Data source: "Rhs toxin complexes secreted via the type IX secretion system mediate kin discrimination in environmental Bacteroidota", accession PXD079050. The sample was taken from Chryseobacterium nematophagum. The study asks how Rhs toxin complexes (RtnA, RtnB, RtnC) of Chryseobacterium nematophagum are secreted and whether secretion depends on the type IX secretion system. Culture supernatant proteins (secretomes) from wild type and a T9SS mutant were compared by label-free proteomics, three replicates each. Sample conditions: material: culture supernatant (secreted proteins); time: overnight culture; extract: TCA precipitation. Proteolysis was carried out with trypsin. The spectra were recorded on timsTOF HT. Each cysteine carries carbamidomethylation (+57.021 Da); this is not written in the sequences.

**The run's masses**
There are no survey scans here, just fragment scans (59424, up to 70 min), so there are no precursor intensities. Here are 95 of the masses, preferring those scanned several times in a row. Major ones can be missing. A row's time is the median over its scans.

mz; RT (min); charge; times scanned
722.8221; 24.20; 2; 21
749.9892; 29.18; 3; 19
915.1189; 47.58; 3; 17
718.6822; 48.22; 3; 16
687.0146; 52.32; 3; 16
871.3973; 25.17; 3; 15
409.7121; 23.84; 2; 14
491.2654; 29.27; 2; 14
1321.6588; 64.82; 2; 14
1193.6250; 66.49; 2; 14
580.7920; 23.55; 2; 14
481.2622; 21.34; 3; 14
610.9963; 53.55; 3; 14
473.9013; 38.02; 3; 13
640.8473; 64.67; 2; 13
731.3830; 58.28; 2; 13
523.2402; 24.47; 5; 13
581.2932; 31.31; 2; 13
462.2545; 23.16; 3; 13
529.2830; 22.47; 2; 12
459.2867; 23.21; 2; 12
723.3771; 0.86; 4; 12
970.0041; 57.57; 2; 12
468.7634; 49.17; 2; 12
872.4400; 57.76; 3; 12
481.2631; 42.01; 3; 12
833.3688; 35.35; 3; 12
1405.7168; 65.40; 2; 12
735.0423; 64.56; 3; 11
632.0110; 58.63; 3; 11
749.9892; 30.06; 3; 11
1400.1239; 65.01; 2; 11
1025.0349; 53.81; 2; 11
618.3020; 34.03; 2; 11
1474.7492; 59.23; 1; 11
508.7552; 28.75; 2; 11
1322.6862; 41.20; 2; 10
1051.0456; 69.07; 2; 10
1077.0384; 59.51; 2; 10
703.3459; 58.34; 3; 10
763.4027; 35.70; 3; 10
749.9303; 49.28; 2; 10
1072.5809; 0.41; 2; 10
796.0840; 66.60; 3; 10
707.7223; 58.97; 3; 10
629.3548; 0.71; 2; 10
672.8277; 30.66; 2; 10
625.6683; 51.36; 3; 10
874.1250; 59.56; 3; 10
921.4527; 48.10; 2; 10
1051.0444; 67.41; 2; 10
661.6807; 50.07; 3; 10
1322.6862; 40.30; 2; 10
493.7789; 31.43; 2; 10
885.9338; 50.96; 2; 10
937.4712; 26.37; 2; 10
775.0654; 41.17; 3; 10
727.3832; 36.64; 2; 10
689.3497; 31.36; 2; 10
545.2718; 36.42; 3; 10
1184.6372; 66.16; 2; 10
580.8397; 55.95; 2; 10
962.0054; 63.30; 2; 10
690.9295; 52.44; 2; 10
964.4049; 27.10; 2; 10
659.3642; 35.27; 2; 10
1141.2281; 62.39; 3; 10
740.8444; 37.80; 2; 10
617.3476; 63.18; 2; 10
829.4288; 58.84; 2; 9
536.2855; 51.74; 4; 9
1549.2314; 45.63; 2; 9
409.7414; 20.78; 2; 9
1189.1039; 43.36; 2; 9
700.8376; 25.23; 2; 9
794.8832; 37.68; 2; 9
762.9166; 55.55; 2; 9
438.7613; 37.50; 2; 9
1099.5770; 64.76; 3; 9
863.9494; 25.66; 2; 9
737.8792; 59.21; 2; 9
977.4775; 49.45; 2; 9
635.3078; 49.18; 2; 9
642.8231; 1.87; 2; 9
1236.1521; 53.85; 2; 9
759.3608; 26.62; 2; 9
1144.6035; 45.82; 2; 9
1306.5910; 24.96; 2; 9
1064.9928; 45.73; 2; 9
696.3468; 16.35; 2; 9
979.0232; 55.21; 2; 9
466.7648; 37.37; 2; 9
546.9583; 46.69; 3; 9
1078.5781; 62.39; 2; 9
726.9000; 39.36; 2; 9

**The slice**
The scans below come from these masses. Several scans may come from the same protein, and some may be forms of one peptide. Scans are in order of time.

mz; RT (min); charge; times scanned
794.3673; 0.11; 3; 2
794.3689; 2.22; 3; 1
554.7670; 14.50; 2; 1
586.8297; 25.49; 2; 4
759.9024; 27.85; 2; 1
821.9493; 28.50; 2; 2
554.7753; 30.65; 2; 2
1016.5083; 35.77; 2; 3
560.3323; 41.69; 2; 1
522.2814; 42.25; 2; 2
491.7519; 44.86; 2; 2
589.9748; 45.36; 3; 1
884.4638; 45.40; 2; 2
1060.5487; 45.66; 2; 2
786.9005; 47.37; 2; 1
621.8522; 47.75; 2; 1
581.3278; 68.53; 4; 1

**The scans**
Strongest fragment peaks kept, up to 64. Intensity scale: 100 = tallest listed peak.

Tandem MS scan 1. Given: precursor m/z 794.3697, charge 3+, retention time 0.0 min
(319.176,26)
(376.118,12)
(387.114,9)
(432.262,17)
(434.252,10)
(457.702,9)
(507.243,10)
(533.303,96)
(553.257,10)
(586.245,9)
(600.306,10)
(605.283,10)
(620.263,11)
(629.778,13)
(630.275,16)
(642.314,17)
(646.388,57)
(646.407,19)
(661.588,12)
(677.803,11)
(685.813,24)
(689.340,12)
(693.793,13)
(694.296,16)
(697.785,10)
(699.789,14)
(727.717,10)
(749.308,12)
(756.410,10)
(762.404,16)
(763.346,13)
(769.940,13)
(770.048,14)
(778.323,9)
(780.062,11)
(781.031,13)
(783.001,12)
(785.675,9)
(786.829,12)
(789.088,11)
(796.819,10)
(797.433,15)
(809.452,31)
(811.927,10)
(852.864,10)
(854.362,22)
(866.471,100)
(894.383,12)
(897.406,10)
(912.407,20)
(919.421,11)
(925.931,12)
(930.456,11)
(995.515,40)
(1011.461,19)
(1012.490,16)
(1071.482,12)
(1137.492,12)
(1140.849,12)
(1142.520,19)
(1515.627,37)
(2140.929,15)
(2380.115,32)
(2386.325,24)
Assigned peaks:
* 319.176 = y3 +SGR
* 432.262 = y4 +I
* 533.303 = y5 +T
* 646.388 = y6 +I
* 809.452 = y7 +Y
* 866.471 = y8 +G
* 995.515 = y9 +E
* 685.813 = y12(2+) +MDE
* 912.407 = b8
* 1011.461 = b9 +V
* 1142.520 = b10 +M
* 693.793 = b12(2+) +DE
* 1515.627 = b13 +E
* 786.829 = b14(2+) +G
* 894.383 = b8-H2O
* 620.263 = b11-H2O(2+)
* 749.308 = b13-H2O(2+)
* 376.118 = int MDE
* 694.296 = b12(2+) M+1
Likeliest peptide: WMHTGDLAVMDEEGYITISGR, 99%
Protein: AMP-binding protein (D1632_06395, A0A3M7LB57)

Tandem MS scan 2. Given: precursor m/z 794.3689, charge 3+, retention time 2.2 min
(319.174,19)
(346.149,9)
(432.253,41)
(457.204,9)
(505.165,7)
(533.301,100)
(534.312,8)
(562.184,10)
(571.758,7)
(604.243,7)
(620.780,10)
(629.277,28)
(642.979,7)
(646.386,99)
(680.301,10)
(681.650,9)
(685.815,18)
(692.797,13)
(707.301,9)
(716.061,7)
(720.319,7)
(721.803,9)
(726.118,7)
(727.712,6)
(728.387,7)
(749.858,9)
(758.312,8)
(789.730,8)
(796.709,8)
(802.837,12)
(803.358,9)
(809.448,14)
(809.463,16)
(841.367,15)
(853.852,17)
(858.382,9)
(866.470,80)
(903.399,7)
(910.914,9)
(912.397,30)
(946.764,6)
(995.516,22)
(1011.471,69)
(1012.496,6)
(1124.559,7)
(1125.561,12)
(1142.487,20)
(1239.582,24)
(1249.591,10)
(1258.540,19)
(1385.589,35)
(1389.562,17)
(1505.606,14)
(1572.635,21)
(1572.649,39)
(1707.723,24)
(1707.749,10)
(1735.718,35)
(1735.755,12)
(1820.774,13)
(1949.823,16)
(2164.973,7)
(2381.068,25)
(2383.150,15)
The same precursor as scan 1, but 2 min later. Shared peaks include that scan's y3, y4, y5, y6, y7, y8, y9 and y12(2+).
Assigned peaks:
* 319.174 = y3 +SGR
* 432.253 = y4 +I
* 533.301 = y5 +T
* 646.386 = y6 +I
* 809.448 = y7 +Y
* 866.470 = y8 +G
* 995.516 = y9 +E
* 1124.559 = y10 +E
* 1239.582 = y11 +D
* 685.815 = y12(2+) +M
* 841.367 = b7
* 912.397 = b8 +A
* 1011.471 = b9 +V
* 571.758 = b10(2+) +M
* 629.277 = b11(2+) +D
* 758.312 = b13(2+) +EE
* 1572.649 = b14 +G
* 1735.718 = b15 +Y
* 1949.823 = b17 +IT
Likeliest peptide: WMHTGDLAVMDEEGYITISGR, 99%
Protein: AMP-binding protein (D1632_06395, A0A3M7LB57)

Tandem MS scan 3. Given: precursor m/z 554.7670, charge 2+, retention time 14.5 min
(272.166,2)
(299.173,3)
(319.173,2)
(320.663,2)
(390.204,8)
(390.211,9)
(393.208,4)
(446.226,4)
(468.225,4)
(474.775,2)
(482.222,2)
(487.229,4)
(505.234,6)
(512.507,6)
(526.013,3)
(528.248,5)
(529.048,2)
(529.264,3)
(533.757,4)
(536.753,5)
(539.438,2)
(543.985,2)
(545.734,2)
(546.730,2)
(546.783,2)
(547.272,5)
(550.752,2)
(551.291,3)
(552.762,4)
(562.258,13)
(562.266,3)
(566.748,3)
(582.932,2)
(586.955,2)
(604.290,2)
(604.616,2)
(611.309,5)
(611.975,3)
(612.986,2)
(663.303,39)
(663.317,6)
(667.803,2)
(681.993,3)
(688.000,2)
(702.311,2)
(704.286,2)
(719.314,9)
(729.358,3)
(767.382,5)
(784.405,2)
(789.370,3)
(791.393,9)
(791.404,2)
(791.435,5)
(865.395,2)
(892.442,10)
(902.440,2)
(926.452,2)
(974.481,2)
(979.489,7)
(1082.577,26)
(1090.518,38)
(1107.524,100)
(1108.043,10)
Assigned peaks: none
Likeliest peptide: unassigned

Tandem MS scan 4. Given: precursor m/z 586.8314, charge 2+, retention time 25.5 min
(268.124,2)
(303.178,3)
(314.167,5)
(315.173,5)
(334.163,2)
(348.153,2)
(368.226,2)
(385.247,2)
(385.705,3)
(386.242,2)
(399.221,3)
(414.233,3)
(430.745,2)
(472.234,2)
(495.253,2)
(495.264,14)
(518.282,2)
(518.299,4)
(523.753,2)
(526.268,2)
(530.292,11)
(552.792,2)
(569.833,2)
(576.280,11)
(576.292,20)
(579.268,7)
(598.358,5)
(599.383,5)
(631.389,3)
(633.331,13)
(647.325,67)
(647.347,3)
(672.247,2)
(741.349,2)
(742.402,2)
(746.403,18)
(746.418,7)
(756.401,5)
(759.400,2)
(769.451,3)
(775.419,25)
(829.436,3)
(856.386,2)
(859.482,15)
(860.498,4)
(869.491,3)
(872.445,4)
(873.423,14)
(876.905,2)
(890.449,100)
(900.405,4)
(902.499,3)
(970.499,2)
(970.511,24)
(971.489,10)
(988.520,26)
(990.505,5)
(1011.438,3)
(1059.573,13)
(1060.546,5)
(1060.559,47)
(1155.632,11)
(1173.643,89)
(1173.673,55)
Assigned peaks:
* 518.299 = y4
* 633.331 = y5 +D
* 746.403 = y6 +L
* 859.482 = y7 +L
* 988.520 = y8 +E
* 1059.573 = y9 +A
* 530.292 = y9(2+)
* 314.167 = b3 +IAE
* 386.242 = y3-NH3
* 970.511 = y8-H2O
* 971.489 = y8-NH3
Likeliest peptide: IAELLDDQKK, 99%
Protein: Phospholipase C, phosphocholine-specific (D1632_18070, A0A3M7L658)

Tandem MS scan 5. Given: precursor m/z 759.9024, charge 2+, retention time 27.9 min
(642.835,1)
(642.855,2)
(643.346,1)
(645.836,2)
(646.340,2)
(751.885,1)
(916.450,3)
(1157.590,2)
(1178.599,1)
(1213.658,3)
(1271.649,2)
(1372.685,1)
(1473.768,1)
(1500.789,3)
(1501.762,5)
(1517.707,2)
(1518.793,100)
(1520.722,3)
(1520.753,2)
Assigned peaks:
* 1213.658 = y10
* 642.855 = y11(2+) +A
* 916.450 = b8
* 1157.590 = b10 +LQ
* 1271.649 = b11 +N
* 1372.685 = b12 +T
* 1518.793 = precursor
Likeliest peptide: YAAPERLDLQNTK, 90%
Protein: Phospholipase C, phosphocholine-specific (D1632_18070, A0A3M7L658)

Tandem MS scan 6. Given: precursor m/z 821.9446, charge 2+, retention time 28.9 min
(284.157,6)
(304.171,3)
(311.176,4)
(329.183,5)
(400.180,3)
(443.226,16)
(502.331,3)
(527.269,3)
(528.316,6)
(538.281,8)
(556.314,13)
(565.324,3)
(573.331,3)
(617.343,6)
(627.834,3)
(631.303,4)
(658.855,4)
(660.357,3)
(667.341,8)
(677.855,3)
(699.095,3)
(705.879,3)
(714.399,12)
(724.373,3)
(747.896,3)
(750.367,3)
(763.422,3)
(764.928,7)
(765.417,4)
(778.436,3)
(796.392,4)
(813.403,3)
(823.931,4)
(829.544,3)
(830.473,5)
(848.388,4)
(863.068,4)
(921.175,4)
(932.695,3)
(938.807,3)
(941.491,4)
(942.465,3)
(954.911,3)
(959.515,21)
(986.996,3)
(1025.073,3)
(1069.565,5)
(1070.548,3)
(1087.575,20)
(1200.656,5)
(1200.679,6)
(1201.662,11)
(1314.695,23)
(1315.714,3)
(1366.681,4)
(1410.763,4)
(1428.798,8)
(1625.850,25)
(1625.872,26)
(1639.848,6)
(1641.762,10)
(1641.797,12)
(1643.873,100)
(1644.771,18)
Assigned peaks:
* 502.331 = y4
* 830.473 = y7 +DVN
* 959.515 = y8 +E
* 1087.575 = y9 +Q
* 1200.656 = y10 +I
* 1314.695 = y11 +N
* 714.399 = y12(2+) +I
* 764.928 = y13(2+) +T
* 329.183 = b3 +NTI
* 443.226 = b4 +N
* 556.314 = b5 +I
* 813.403 = b7 +QE
* 941.491 = y8-H2O
* 1069.565 = y9-H2O
* 1070.548 = y9-NH3
* 1410.763 = y12-NH3
* 705.879 = y12-NH3(2+)
* 311.176 = b3-H2O
* 667.341 = b6-NH3
* 796.392 = b7-NH3
* 528.316 = a5
Likeliest peptide: NTINIQEDVNKVQK, 99%
Protein: Uncharacterized protein (D1632_13885, A0A3M7L9M2)

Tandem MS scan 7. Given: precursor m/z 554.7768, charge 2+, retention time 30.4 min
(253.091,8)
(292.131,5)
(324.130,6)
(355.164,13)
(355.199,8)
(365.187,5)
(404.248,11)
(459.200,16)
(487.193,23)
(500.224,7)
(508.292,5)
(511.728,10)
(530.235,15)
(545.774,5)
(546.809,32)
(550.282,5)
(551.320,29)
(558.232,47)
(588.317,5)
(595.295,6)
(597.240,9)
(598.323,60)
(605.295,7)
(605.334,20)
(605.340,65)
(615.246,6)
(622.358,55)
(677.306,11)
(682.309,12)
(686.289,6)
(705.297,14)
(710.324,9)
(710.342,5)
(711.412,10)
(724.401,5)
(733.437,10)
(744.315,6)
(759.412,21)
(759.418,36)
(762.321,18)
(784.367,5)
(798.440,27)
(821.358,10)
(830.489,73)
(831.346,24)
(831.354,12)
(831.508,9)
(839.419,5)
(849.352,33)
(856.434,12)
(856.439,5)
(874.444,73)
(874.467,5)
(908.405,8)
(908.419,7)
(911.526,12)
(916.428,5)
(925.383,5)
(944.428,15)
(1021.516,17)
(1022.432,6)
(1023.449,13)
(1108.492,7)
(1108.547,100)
Assigned peaks:
* 404.248 = y4
* 551.320 = y5 +F
* 622.358 = y6 +A
* 759.418 = y7 +H
* 874.444 = y8 +D
* 1021.516 = y9 +F
* 487.193 = b4
* 558.232 = b5 +A
* 705.297 = b6 +F
* 762.321 = b7 +G
* 849.352 = b8 +S
* 605.334 = y6-NH3
* 856.434 = y8-H2O
* 744.315 = b7-H2O
* 831.346 = b8-H2O
* 944.428 = b9-H2O
* 459.200 = a4
* 530.235 = a5
* 677.306 = a6
* 821.358 = a8
* 545.774 = precursor-H2O(2+)
* 1108.547 = precursor
* 292.131 = int FGS
* 324.130 = int DHA
Likeliest peptide: SFDHAFGSLK, 99%
Protein: Phospholipase C, phosphocholine-specific (D1632_18070, A0A3M7L658)

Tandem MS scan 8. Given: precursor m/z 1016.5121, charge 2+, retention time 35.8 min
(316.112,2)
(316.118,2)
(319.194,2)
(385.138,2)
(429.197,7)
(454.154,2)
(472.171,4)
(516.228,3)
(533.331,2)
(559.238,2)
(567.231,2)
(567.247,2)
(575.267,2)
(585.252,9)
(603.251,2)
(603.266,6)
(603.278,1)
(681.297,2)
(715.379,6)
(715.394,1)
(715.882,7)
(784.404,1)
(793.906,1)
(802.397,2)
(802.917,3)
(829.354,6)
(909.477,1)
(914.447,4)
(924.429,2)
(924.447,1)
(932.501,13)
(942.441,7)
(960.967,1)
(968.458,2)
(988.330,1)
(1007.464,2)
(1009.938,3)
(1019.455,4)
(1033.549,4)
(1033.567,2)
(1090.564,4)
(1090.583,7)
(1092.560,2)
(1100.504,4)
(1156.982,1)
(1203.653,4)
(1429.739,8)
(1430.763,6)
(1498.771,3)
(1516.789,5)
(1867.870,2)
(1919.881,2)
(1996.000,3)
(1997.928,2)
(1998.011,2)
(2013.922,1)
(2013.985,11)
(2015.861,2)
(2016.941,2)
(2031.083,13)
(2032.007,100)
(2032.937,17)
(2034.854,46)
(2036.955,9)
Assigned peaks:
* 319.194 = y3 +TAK
* 533.331 = y5 +TL
* 932.501 = y9
* 1033.549 = y10 +T
* 1090.583 = y11 +G
* 1203.653 = y12 +I
* 1429.739 = y14 +PE
* 715.379 = y14(2+)
* 1516.789 = y15 +S
* 802.397 = y16(2+) +S
* 316.112 = b3 +ADE
* 429.197 = b4 +I
* 516.228 = b5 +S
* 603.266 = b6 +S
* 829.354 = b8 +PE
* 942.441 = b9 +I
* 1100.504 = b11 +GT
* 1498.771 = y15-H2O
* 793.906 = y16-NH3(2+)
* 585.252 = b6-H2O
* 924.429 = b9-H2O
* 1867.870 = b19-H2O
* 575.267 = a6
* 914.447 = a9
* 2032.007 = precursor
* 715.882 = y14(2+) M+1
Likeliest peptide: ADEISSPEIGTPNSTTLTAK, 99%
Protein: CHAP domain-containing protein (D1632_15870, A0A3M7L8V7)

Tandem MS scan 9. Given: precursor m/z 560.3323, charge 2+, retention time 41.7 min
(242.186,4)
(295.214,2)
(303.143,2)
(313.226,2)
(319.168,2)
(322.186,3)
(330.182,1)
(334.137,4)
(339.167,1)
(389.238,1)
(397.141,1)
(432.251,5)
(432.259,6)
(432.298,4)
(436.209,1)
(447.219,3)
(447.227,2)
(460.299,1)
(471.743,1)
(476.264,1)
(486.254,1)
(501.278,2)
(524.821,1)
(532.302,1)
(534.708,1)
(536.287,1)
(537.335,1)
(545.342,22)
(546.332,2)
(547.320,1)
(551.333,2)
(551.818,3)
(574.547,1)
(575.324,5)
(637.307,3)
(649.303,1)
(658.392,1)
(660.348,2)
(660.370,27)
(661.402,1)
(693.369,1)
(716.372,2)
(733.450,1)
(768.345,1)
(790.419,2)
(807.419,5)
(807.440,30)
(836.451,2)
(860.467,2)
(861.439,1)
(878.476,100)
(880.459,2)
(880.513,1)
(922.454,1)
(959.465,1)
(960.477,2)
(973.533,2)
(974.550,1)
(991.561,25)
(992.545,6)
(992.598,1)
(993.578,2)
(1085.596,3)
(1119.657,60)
Assigned peaks:
* 432.259 = y4
* 545.342 = y5 +L
* 660.370 = y6 +D
* 807.440 = y7 +F
* 878.476 = y8 +A
* 991.561 = y9 +L
* 242.186 = b2 +KL
* 313.226 = b3 +A
* 460.299 = b4 +F
* 575.324 = b5 +D
* 790.419 = y7-NH3
* 860.467 = y8-H2O
* 295.214 = b3-H2O
* 432.298 = a4
* 551.818 = precursor-NH3(2+)
* 1119.657 = precursor
* 447.227 = int LAFD
Likeliest peptide: KLAFDLLSGR, 99%
Protein: CHAP domain-containing protein (D1632_15870, A0A3M7L8V7)

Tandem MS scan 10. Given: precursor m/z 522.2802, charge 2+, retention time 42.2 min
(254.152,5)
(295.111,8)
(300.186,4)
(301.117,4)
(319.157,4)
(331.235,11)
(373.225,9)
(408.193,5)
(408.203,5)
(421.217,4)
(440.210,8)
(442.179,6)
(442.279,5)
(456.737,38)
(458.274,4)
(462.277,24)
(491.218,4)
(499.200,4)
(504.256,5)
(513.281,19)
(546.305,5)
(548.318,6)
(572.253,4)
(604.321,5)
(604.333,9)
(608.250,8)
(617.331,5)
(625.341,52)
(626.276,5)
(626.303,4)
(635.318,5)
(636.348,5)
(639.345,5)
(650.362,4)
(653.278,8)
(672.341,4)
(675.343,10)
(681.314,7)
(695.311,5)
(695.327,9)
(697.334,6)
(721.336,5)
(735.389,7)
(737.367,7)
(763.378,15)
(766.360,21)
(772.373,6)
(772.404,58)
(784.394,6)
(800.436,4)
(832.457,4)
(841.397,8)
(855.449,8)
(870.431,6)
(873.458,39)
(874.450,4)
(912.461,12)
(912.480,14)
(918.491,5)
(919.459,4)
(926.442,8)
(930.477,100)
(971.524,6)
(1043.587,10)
Assigned peaks:
* 331.235 = y3 +LAK
* 462.277 = y4 +M
* 625.341 = y5 +Y
* 772.404 = y6 +F
* 873.458 = y7 +T
* 930.477 = y8 +G
* 855.449 = y7-H2O
* 912.461 = y8-H2O
* 456.737 = y8-H2O(2+)
* 254.152 = b3-H2O
* 695.327 = b6-H2O
* 513.281 = precursor-H2O(2+)
* 295.111 = int YM
* 442.179 = int FYM
Likeliest peptide: LGTFYMLAK, 90%
Protein: DUF3575 domain-containing protein (D1632_17450, A0A3M7L662)

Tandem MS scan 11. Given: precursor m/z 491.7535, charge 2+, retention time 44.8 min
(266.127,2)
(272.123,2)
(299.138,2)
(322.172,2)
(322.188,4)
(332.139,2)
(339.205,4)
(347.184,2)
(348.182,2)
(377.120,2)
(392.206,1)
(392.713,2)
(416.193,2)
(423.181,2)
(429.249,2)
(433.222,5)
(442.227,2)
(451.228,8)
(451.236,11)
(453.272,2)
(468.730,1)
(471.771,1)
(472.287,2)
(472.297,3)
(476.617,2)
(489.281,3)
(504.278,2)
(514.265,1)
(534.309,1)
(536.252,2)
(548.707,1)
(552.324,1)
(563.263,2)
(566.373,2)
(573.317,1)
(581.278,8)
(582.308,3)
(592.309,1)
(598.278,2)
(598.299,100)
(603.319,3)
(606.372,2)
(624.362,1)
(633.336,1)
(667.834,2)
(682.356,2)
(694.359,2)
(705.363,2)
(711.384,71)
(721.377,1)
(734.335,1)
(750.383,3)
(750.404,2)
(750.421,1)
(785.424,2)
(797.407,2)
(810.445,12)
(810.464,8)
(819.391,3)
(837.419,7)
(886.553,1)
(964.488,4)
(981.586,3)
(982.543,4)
Assigned peaks:
* 322.188 = y2 +FR
* 451.228 = y3 +E
* 598.299 = y4 +F
* 711.384 = y5 +L
* 810.445 = y6 +V
* 272.123 = b3 +GDV
* 433.222 = y3-H2O
* 581.278 = y4-NH3
* 694.359 = y5-NH3
* 347.184 = y5-H2O(2+)
* 514.265 = b5-H2O
Likeliest peptide: GDVLFEFR, 99%
Protein: Phospholipase C, phosphocholine-specific (D1632_18070, A0A3M7L658)

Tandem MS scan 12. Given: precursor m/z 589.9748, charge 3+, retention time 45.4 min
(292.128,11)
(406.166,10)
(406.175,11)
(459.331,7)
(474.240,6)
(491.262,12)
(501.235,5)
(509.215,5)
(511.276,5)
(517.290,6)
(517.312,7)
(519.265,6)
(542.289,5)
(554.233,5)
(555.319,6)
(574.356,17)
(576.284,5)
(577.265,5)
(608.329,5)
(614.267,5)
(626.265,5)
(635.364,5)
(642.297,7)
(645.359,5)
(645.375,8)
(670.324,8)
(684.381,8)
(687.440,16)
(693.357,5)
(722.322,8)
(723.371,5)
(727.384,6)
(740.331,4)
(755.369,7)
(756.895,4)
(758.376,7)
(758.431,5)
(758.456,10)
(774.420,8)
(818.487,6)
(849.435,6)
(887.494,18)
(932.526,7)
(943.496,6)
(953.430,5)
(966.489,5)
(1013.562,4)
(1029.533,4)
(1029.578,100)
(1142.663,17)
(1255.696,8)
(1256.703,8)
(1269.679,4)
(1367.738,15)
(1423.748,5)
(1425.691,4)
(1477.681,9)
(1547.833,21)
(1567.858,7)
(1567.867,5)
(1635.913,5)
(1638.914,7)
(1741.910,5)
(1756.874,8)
Assigned peaks:
* 459.331 = y4
* 574.356 = y5 +D
* 687.440 = y6 +I
* 818.487 = y7 +M
* 932.526 = y8 +N
* 1029.578 = y9 +P
* 1142.663 = y10 +I
* 1256.703 = y11 +N
* 1547.833 = y13 +YQ
* 774.420 = y13(2+)
* 626.265 = b5
* 1367.738 = y12-NH3
* 684.381 = y12-NH3(2+)
* 722.322 = b6-NH3
* 292.128 = int YQ
* 406.175 = int YQN
* 642.297 = int PNMIDA
Likeliest peptide: GYYQNIPNMIDALKK, 99%
Protein: Phospholipase C, phosphocholine-specific (D1632_18070, A0A3M7L658)

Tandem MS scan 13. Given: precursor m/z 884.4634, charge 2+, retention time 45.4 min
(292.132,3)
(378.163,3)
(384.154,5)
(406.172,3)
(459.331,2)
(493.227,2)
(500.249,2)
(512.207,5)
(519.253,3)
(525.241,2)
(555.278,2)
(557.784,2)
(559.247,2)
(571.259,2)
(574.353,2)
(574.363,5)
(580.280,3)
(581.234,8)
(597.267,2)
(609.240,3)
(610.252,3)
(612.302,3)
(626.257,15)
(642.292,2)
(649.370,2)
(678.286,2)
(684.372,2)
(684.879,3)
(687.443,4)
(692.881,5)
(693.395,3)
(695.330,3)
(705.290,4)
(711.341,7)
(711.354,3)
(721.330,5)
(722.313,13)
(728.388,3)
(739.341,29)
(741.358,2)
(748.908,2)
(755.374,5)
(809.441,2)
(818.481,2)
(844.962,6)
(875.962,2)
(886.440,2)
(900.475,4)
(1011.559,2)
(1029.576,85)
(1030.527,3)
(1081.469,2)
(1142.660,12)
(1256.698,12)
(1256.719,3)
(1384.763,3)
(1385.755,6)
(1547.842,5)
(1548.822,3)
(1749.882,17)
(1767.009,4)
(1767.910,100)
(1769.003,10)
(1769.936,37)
The same neutral mass as scan 12, in a different charge state and at about the same time. Shared peaks include that scan's y4, y5, y6, y7, y9, y10, y11 and y13.
Assigned peaks:
* 459.331 = y4
* 574.353 = y5 +D
* 687.443 = y6 +I
* 818.481 = y7 +M
* 1029.576 = y9 +PN
* 1142.660 = y10 +I
* 1256.698 = y11 +N
* 1384.763 = y12 +Q
* 692.881 = y12(2+)
* 1547.842 = y13 +Y
* 384.154 = b3 +GYY
* 512.207 = b4 +Q
* 626.257 = b5 +N
* 739.341 = b6 +I
* 1081.469 = b9 +PNM
* 1011.559 = y9-H2O
* 684.372 = y12-NH3(2+)
* 609.240 = b5-NH3
* 721.330 = b6-H2O
* 722.313 = b6-NH3
* 711.341 = a6
* 875.962 = precursor-NH3(2+)
* 1767.910 = precursor
* 292.132 = int YQ
* 406.172 = int YQN
* 519.253 = int YQNI
* 642.292 = int PNMIDA
* 684.879 = y12-NH3(2+) M+1
Likeliest peptide: GYYQNIPNMIDALKK, 99%
Protein: Phospholipase C, phosphocholine-specific (D1632_18070, A0A3M7L658)

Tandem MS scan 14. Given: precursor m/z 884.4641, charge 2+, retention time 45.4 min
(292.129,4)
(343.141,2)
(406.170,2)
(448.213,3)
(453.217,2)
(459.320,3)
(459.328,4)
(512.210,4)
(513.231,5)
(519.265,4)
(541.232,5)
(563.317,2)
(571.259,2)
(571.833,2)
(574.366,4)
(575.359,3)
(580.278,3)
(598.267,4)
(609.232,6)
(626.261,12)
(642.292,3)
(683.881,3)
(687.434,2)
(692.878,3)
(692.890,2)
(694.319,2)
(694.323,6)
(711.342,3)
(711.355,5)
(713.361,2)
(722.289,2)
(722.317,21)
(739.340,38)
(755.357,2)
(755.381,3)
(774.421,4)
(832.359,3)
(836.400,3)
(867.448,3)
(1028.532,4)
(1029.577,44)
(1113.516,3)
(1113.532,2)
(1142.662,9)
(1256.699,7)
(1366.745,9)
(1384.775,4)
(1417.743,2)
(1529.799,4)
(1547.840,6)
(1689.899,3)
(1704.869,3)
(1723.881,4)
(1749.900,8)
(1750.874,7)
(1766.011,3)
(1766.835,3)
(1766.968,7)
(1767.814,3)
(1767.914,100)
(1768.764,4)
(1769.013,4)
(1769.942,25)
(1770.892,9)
The same precursor as scan 13 and at about the same time. The peaks in common include scan 13's y5, y6, y9, y10, y11, y12, y12(2+) and y13.
Assigned peaks:
* 459.328 = y4
* 574.366 = y5 +D
* 687.434 = y6 +I
* 1029.577 = y9 +PNM
* 1142.662 = y10 +I
* 571.833 = y10(2+)
* 1256.699 = y11 +N
* 1384.775 = y12 +Q
* 692.890 = y12(2+)
* 1547.840 = y13 +Y
* 774.421 = y13(2+)
* 512.210 = b4
* 626.261 = b5 +N
* 739.340 = b6 +I
* 836.400 = b7 +P
* 563.317 = y10-NH3(2+)
* 1366.745 = y12-H2O
* 683.881 = y12-H2O(2+)
* 1529.799 = y13-H2O
* 609.232 = b5-NH3
* 722.317 = b6-NH3
* 598.267 = a5
* 1767.914 = precursor
* 292.129 = int YQ
* 343.141 = int PNM
* 406.170 = int YQN
* 571.259 = int PNMID
* 642.292 = int PNMIDA
Likeliest peptide: GYYQNIPNMIDALKK, 99%
Protein: Phospholipase C, phosphocholine-specific (D1632_18070, A0A3M7L658)

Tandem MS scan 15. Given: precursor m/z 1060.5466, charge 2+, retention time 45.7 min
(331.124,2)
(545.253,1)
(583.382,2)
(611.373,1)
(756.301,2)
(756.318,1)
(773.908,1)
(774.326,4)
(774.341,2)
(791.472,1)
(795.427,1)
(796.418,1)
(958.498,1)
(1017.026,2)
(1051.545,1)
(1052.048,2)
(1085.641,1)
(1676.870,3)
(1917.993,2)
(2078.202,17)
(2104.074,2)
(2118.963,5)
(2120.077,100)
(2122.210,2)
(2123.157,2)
Assigned peaks:
* 795.427 = y6
* 1676.870 = y14
* 1917.993 = y16 +QI
* 1017.026 = y17(2+) +D
* 331.124 = b3 +SDQ
* 545.253 = b5 +IT
* 774.326 = b7 +ND
* 756.318 = b7-H2O
* 1051.545 = precursor-H2O(2+)
* 2120.077 = precursor
* 1052.048 = precursor-H2O(2+) M+1
Likeliest peptide: SDQITNDPVILEDLYEKK, 90%
Protein: Phospholipase C, phosphocholine-specific (D1632_18070, A0A3M7L658)

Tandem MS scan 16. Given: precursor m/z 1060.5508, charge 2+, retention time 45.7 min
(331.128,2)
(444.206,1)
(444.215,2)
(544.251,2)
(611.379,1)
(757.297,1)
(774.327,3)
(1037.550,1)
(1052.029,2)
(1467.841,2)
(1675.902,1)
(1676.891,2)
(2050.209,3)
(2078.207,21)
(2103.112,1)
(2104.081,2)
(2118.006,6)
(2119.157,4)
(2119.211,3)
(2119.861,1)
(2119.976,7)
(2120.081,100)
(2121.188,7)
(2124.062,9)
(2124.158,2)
Same precursor as scan 15 and at about the same time. The peaks in common include scan 15's b3, b7 and y14.
Assigned peaks:
* 1037.550 = y8
* 1676.891 = y14
* 331.128 = b3 +SDQ
* 444.206 = b4 +I
* 774.327 = b7 +TND
* 757.297 = b7-NH3
* 1052.029 = precursor-NH3(2+)
* 2120.081 = precursor
Likeliest peptide: SDQITNDPVILEDLYEKK, 60%
Protein: Phospholipase C, phosphocholine-specific (D1632_18070, A0A3M7L658), if the peptide is right

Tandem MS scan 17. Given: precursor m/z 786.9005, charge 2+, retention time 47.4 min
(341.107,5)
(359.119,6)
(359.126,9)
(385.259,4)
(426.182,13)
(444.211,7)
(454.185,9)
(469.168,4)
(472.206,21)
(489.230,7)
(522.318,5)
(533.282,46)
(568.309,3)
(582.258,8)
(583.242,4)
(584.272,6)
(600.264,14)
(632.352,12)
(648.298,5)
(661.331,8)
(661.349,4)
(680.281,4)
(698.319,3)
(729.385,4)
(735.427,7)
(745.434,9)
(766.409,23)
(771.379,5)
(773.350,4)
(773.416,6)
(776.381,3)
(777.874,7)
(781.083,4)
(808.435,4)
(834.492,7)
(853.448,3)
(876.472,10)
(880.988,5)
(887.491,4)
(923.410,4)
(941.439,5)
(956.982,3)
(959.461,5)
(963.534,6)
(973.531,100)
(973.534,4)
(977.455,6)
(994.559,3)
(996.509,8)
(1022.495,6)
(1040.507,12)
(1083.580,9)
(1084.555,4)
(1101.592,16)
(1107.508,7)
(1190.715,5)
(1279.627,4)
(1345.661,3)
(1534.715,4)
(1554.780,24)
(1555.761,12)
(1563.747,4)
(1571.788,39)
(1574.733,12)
Assigned peaks:
* 533.282 = y5
* 632.352 = y6 +V
* 745.434 = y7 +I
* 876.472 = y8 +M
* 973.531 = y9 +P
* 1101.592 = y10 +Q
* 359.119 = b3 +QDD
* 472.206 = b4 +I
* 600.264 = b5 +Q
* 941.439 = b8 +PMI
* 1040.507 = b9 +V
* 1084.555 = y10-NH3
* 341.107 = b3-H2O
* 454.185 = b4-H2O
* 582.258 = b5-H2O
* 583.242 = b5-NH3
* 680.281 = b6-NH3
* 1022.495 = b9-H2O
* 444.211 = a4
Likeliest peptide: QDDIQPMIVPGFGR, 99%
Protein: DUF3575 domain-containing protein (D1632_17450, A0A3M7L662)

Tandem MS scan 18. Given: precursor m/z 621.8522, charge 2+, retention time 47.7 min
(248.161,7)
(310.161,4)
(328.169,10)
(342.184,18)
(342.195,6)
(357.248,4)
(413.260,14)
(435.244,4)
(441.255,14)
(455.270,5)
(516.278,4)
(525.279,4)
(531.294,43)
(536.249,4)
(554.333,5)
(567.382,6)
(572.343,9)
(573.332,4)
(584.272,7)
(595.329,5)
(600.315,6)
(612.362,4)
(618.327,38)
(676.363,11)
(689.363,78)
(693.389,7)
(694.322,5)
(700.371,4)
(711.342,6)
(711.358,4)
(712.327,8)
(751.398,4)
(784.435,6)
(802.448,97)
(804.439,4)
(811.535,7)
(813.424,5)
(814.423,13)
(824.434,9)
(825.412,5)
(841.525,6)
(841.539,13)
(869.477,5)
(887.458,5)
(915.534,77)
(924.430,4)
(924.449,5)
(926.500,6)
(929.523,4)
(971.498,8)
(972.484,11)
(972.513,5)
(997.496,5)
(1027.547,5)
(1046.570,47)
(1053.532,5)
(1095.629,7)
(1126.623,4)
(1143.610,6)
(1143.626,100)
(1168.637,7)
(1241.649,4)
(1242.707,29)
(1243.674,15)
Assigned peaks:
* 248.161 = y2 +TK
* 531.294 = y4 +PW
* 618.327 = y5 +S
* 689.363 = y6 +A
* 802.448 = y7 +I
* 915.534 = y8 +I
* 1046.570 = y9 +M
* 1143.626 = y10 +P
* 328.169 = b3 +VPM
* 441.255 = b4 +I
* 554.333 = b5 +I
* 600.315 = y5-H2O
* 784.435 = y7-H2O
* 310.161 = b3-H2O
* 413.260 = a4
* 342.184 = int PMI
* 455.270 = int PMII
Likeliest peptide: VPMIIASPWTK, 99%
Protein: Phospholipase C, phosphocholine-specific (D1632_18070, A0A3M7L658)

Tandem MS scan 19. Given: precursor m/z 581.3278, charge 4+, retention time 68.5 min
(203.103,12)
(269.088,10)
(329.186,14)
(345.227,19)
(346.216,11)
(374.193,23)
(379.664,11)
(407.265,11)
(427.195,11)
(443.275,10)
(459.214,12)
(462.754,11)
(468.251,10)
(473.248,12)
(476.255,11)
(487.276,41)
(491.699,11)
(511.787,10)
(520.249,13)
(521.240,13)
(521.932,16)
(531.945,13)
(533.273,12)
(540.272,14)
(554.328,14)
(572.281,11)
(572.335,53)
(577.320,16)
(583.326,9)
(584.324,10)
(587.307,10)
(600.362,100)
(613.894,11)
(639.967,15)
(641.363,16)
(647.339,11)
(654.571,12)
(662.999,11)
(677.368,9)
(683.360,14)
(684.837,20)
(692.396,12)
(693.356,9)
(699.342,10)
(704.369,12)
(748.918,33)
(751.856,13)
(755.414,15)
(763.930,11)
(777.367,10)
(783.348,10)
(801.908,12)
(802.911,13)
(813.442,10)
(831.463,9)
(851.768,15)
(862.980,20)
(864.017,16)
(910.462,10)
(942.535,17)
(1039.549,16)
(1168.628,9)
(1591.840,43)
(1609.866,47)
Assigned peaks:
* 407.265 = y3 +IFK
* 554.328 = y4 +F
* 1039.549 = y8
* 584.324 = y9(2+) +K
* 1609.866 = y13
* 374.193 = b3 +HHV
* 487.276 = b4 +L
* 600.362 = b5 +L
* 763.930 = b13(2+)
* 1591.840 = y13-H2O
* 462.754 = b8-NH3(2+)
* 755.414 = b13-NH3(2+)
Likeliest peptide: HHVLLINNTLKNEIEFIFK, 99%
Protein: Phospholipase C, phosphocholine-specific (D1632_18070, A0A3M7L658)

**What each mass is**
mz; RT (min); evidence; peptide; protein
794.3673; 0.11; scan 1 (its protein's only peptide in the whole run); WMHTGDLAVMDEEGYITISGR; AMP-binding protein (A0A3M7LB57) (rests on one peptide)
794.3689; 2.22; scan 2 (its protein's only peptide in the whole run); WMHTGDLAVMDEEGYITISGR; AMP-binding protein (A0A3M7LB57) (rests on one peptide)
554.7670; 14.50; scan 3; not assigned; -
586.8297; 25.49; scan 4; IAELLDDQKK; Phospholipase C, phosphocholine-specific (A0A3M7L658)
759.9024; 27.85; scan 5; YAAPERLDLQNTK; Phospholipase C, phosphocholine-specific (A0A3M7L658)
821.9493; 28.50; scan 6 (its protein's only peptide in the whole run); NTINIQEDVNKVQK; Uncharacterized protein (A0A3M7L9M2) (rests on one peptide)
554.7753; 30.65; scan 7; SFDHAFGSLK; Phospholipase C, phosphocholine-specific (A0A3M7L658)
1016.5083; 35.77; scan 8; ADEISSPEIGTPNSTTLTAK; CHAP domain-containing protein (A0A3M7L8V7)
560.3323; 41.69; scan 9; KLAFDLLSGR; CHAP domain-containing protein (A0A3M7L8V7)
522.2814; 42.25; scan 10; LGTFYMLAK; DUF3575 domain-containing protein (A0A3M7L662)
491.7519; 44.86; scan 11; GDVLFEFR; Phospholipase C, phosphocholine-specific (A0A3M7L658)
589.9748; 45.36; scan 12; GYYQNIPNMIDALKK; Phospholipase C, phosphocholine-specific (A0A3M7L658)
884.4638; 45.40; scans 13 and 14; GYYQNIPNMIDALKK; Phospholipase C, phosphocholine-specific (A0A3M7L658)
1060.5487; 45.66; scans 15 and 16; SDQITNDPVILEDLYEKK; Phospholipase C, phosphocholine-specific (A0A3M7L658)
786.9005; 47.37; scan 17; QDDIQPMIVPGFGR; DUF3575 domain-containing protein (A0A3M7L662)
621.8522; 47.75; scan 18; VPMIIASPWTK; Phospholipase C, phosphocholine-specific (A0A3M7L658)
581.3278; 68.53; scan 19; HHVLLINNTLKNEIEFIFK; Phospholipase C, phosphocholine-specific (A0A3M7L658)

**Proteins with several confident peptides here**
- Scans 4, 5, 7, 11, 12, 13, 14, 15, 18 and 19: 8 peptides of Phospholipase C, phosphocholine-specific (D1632_18070, A0A3M7L658). These scans cover residues 56-65, 94-106, 277-291, 307-316, 365-372, 491-501 and 693-729 of its 783 residues. Scan 16 may belong here too.
- Scans 8 and 9: 2 peptides of CHAP domain-containing protein (D1632_15870, A0A3M7L8V7). These scans cover residues 28-47 and 72-81 of its 219 residues.
- Scans 10 and 17: 2 peptides of DUF3575 domain-containing protein (D1632_17450, A0A3M7L662). These scans cover residues 98-106 and 189-202 of its 219 residues.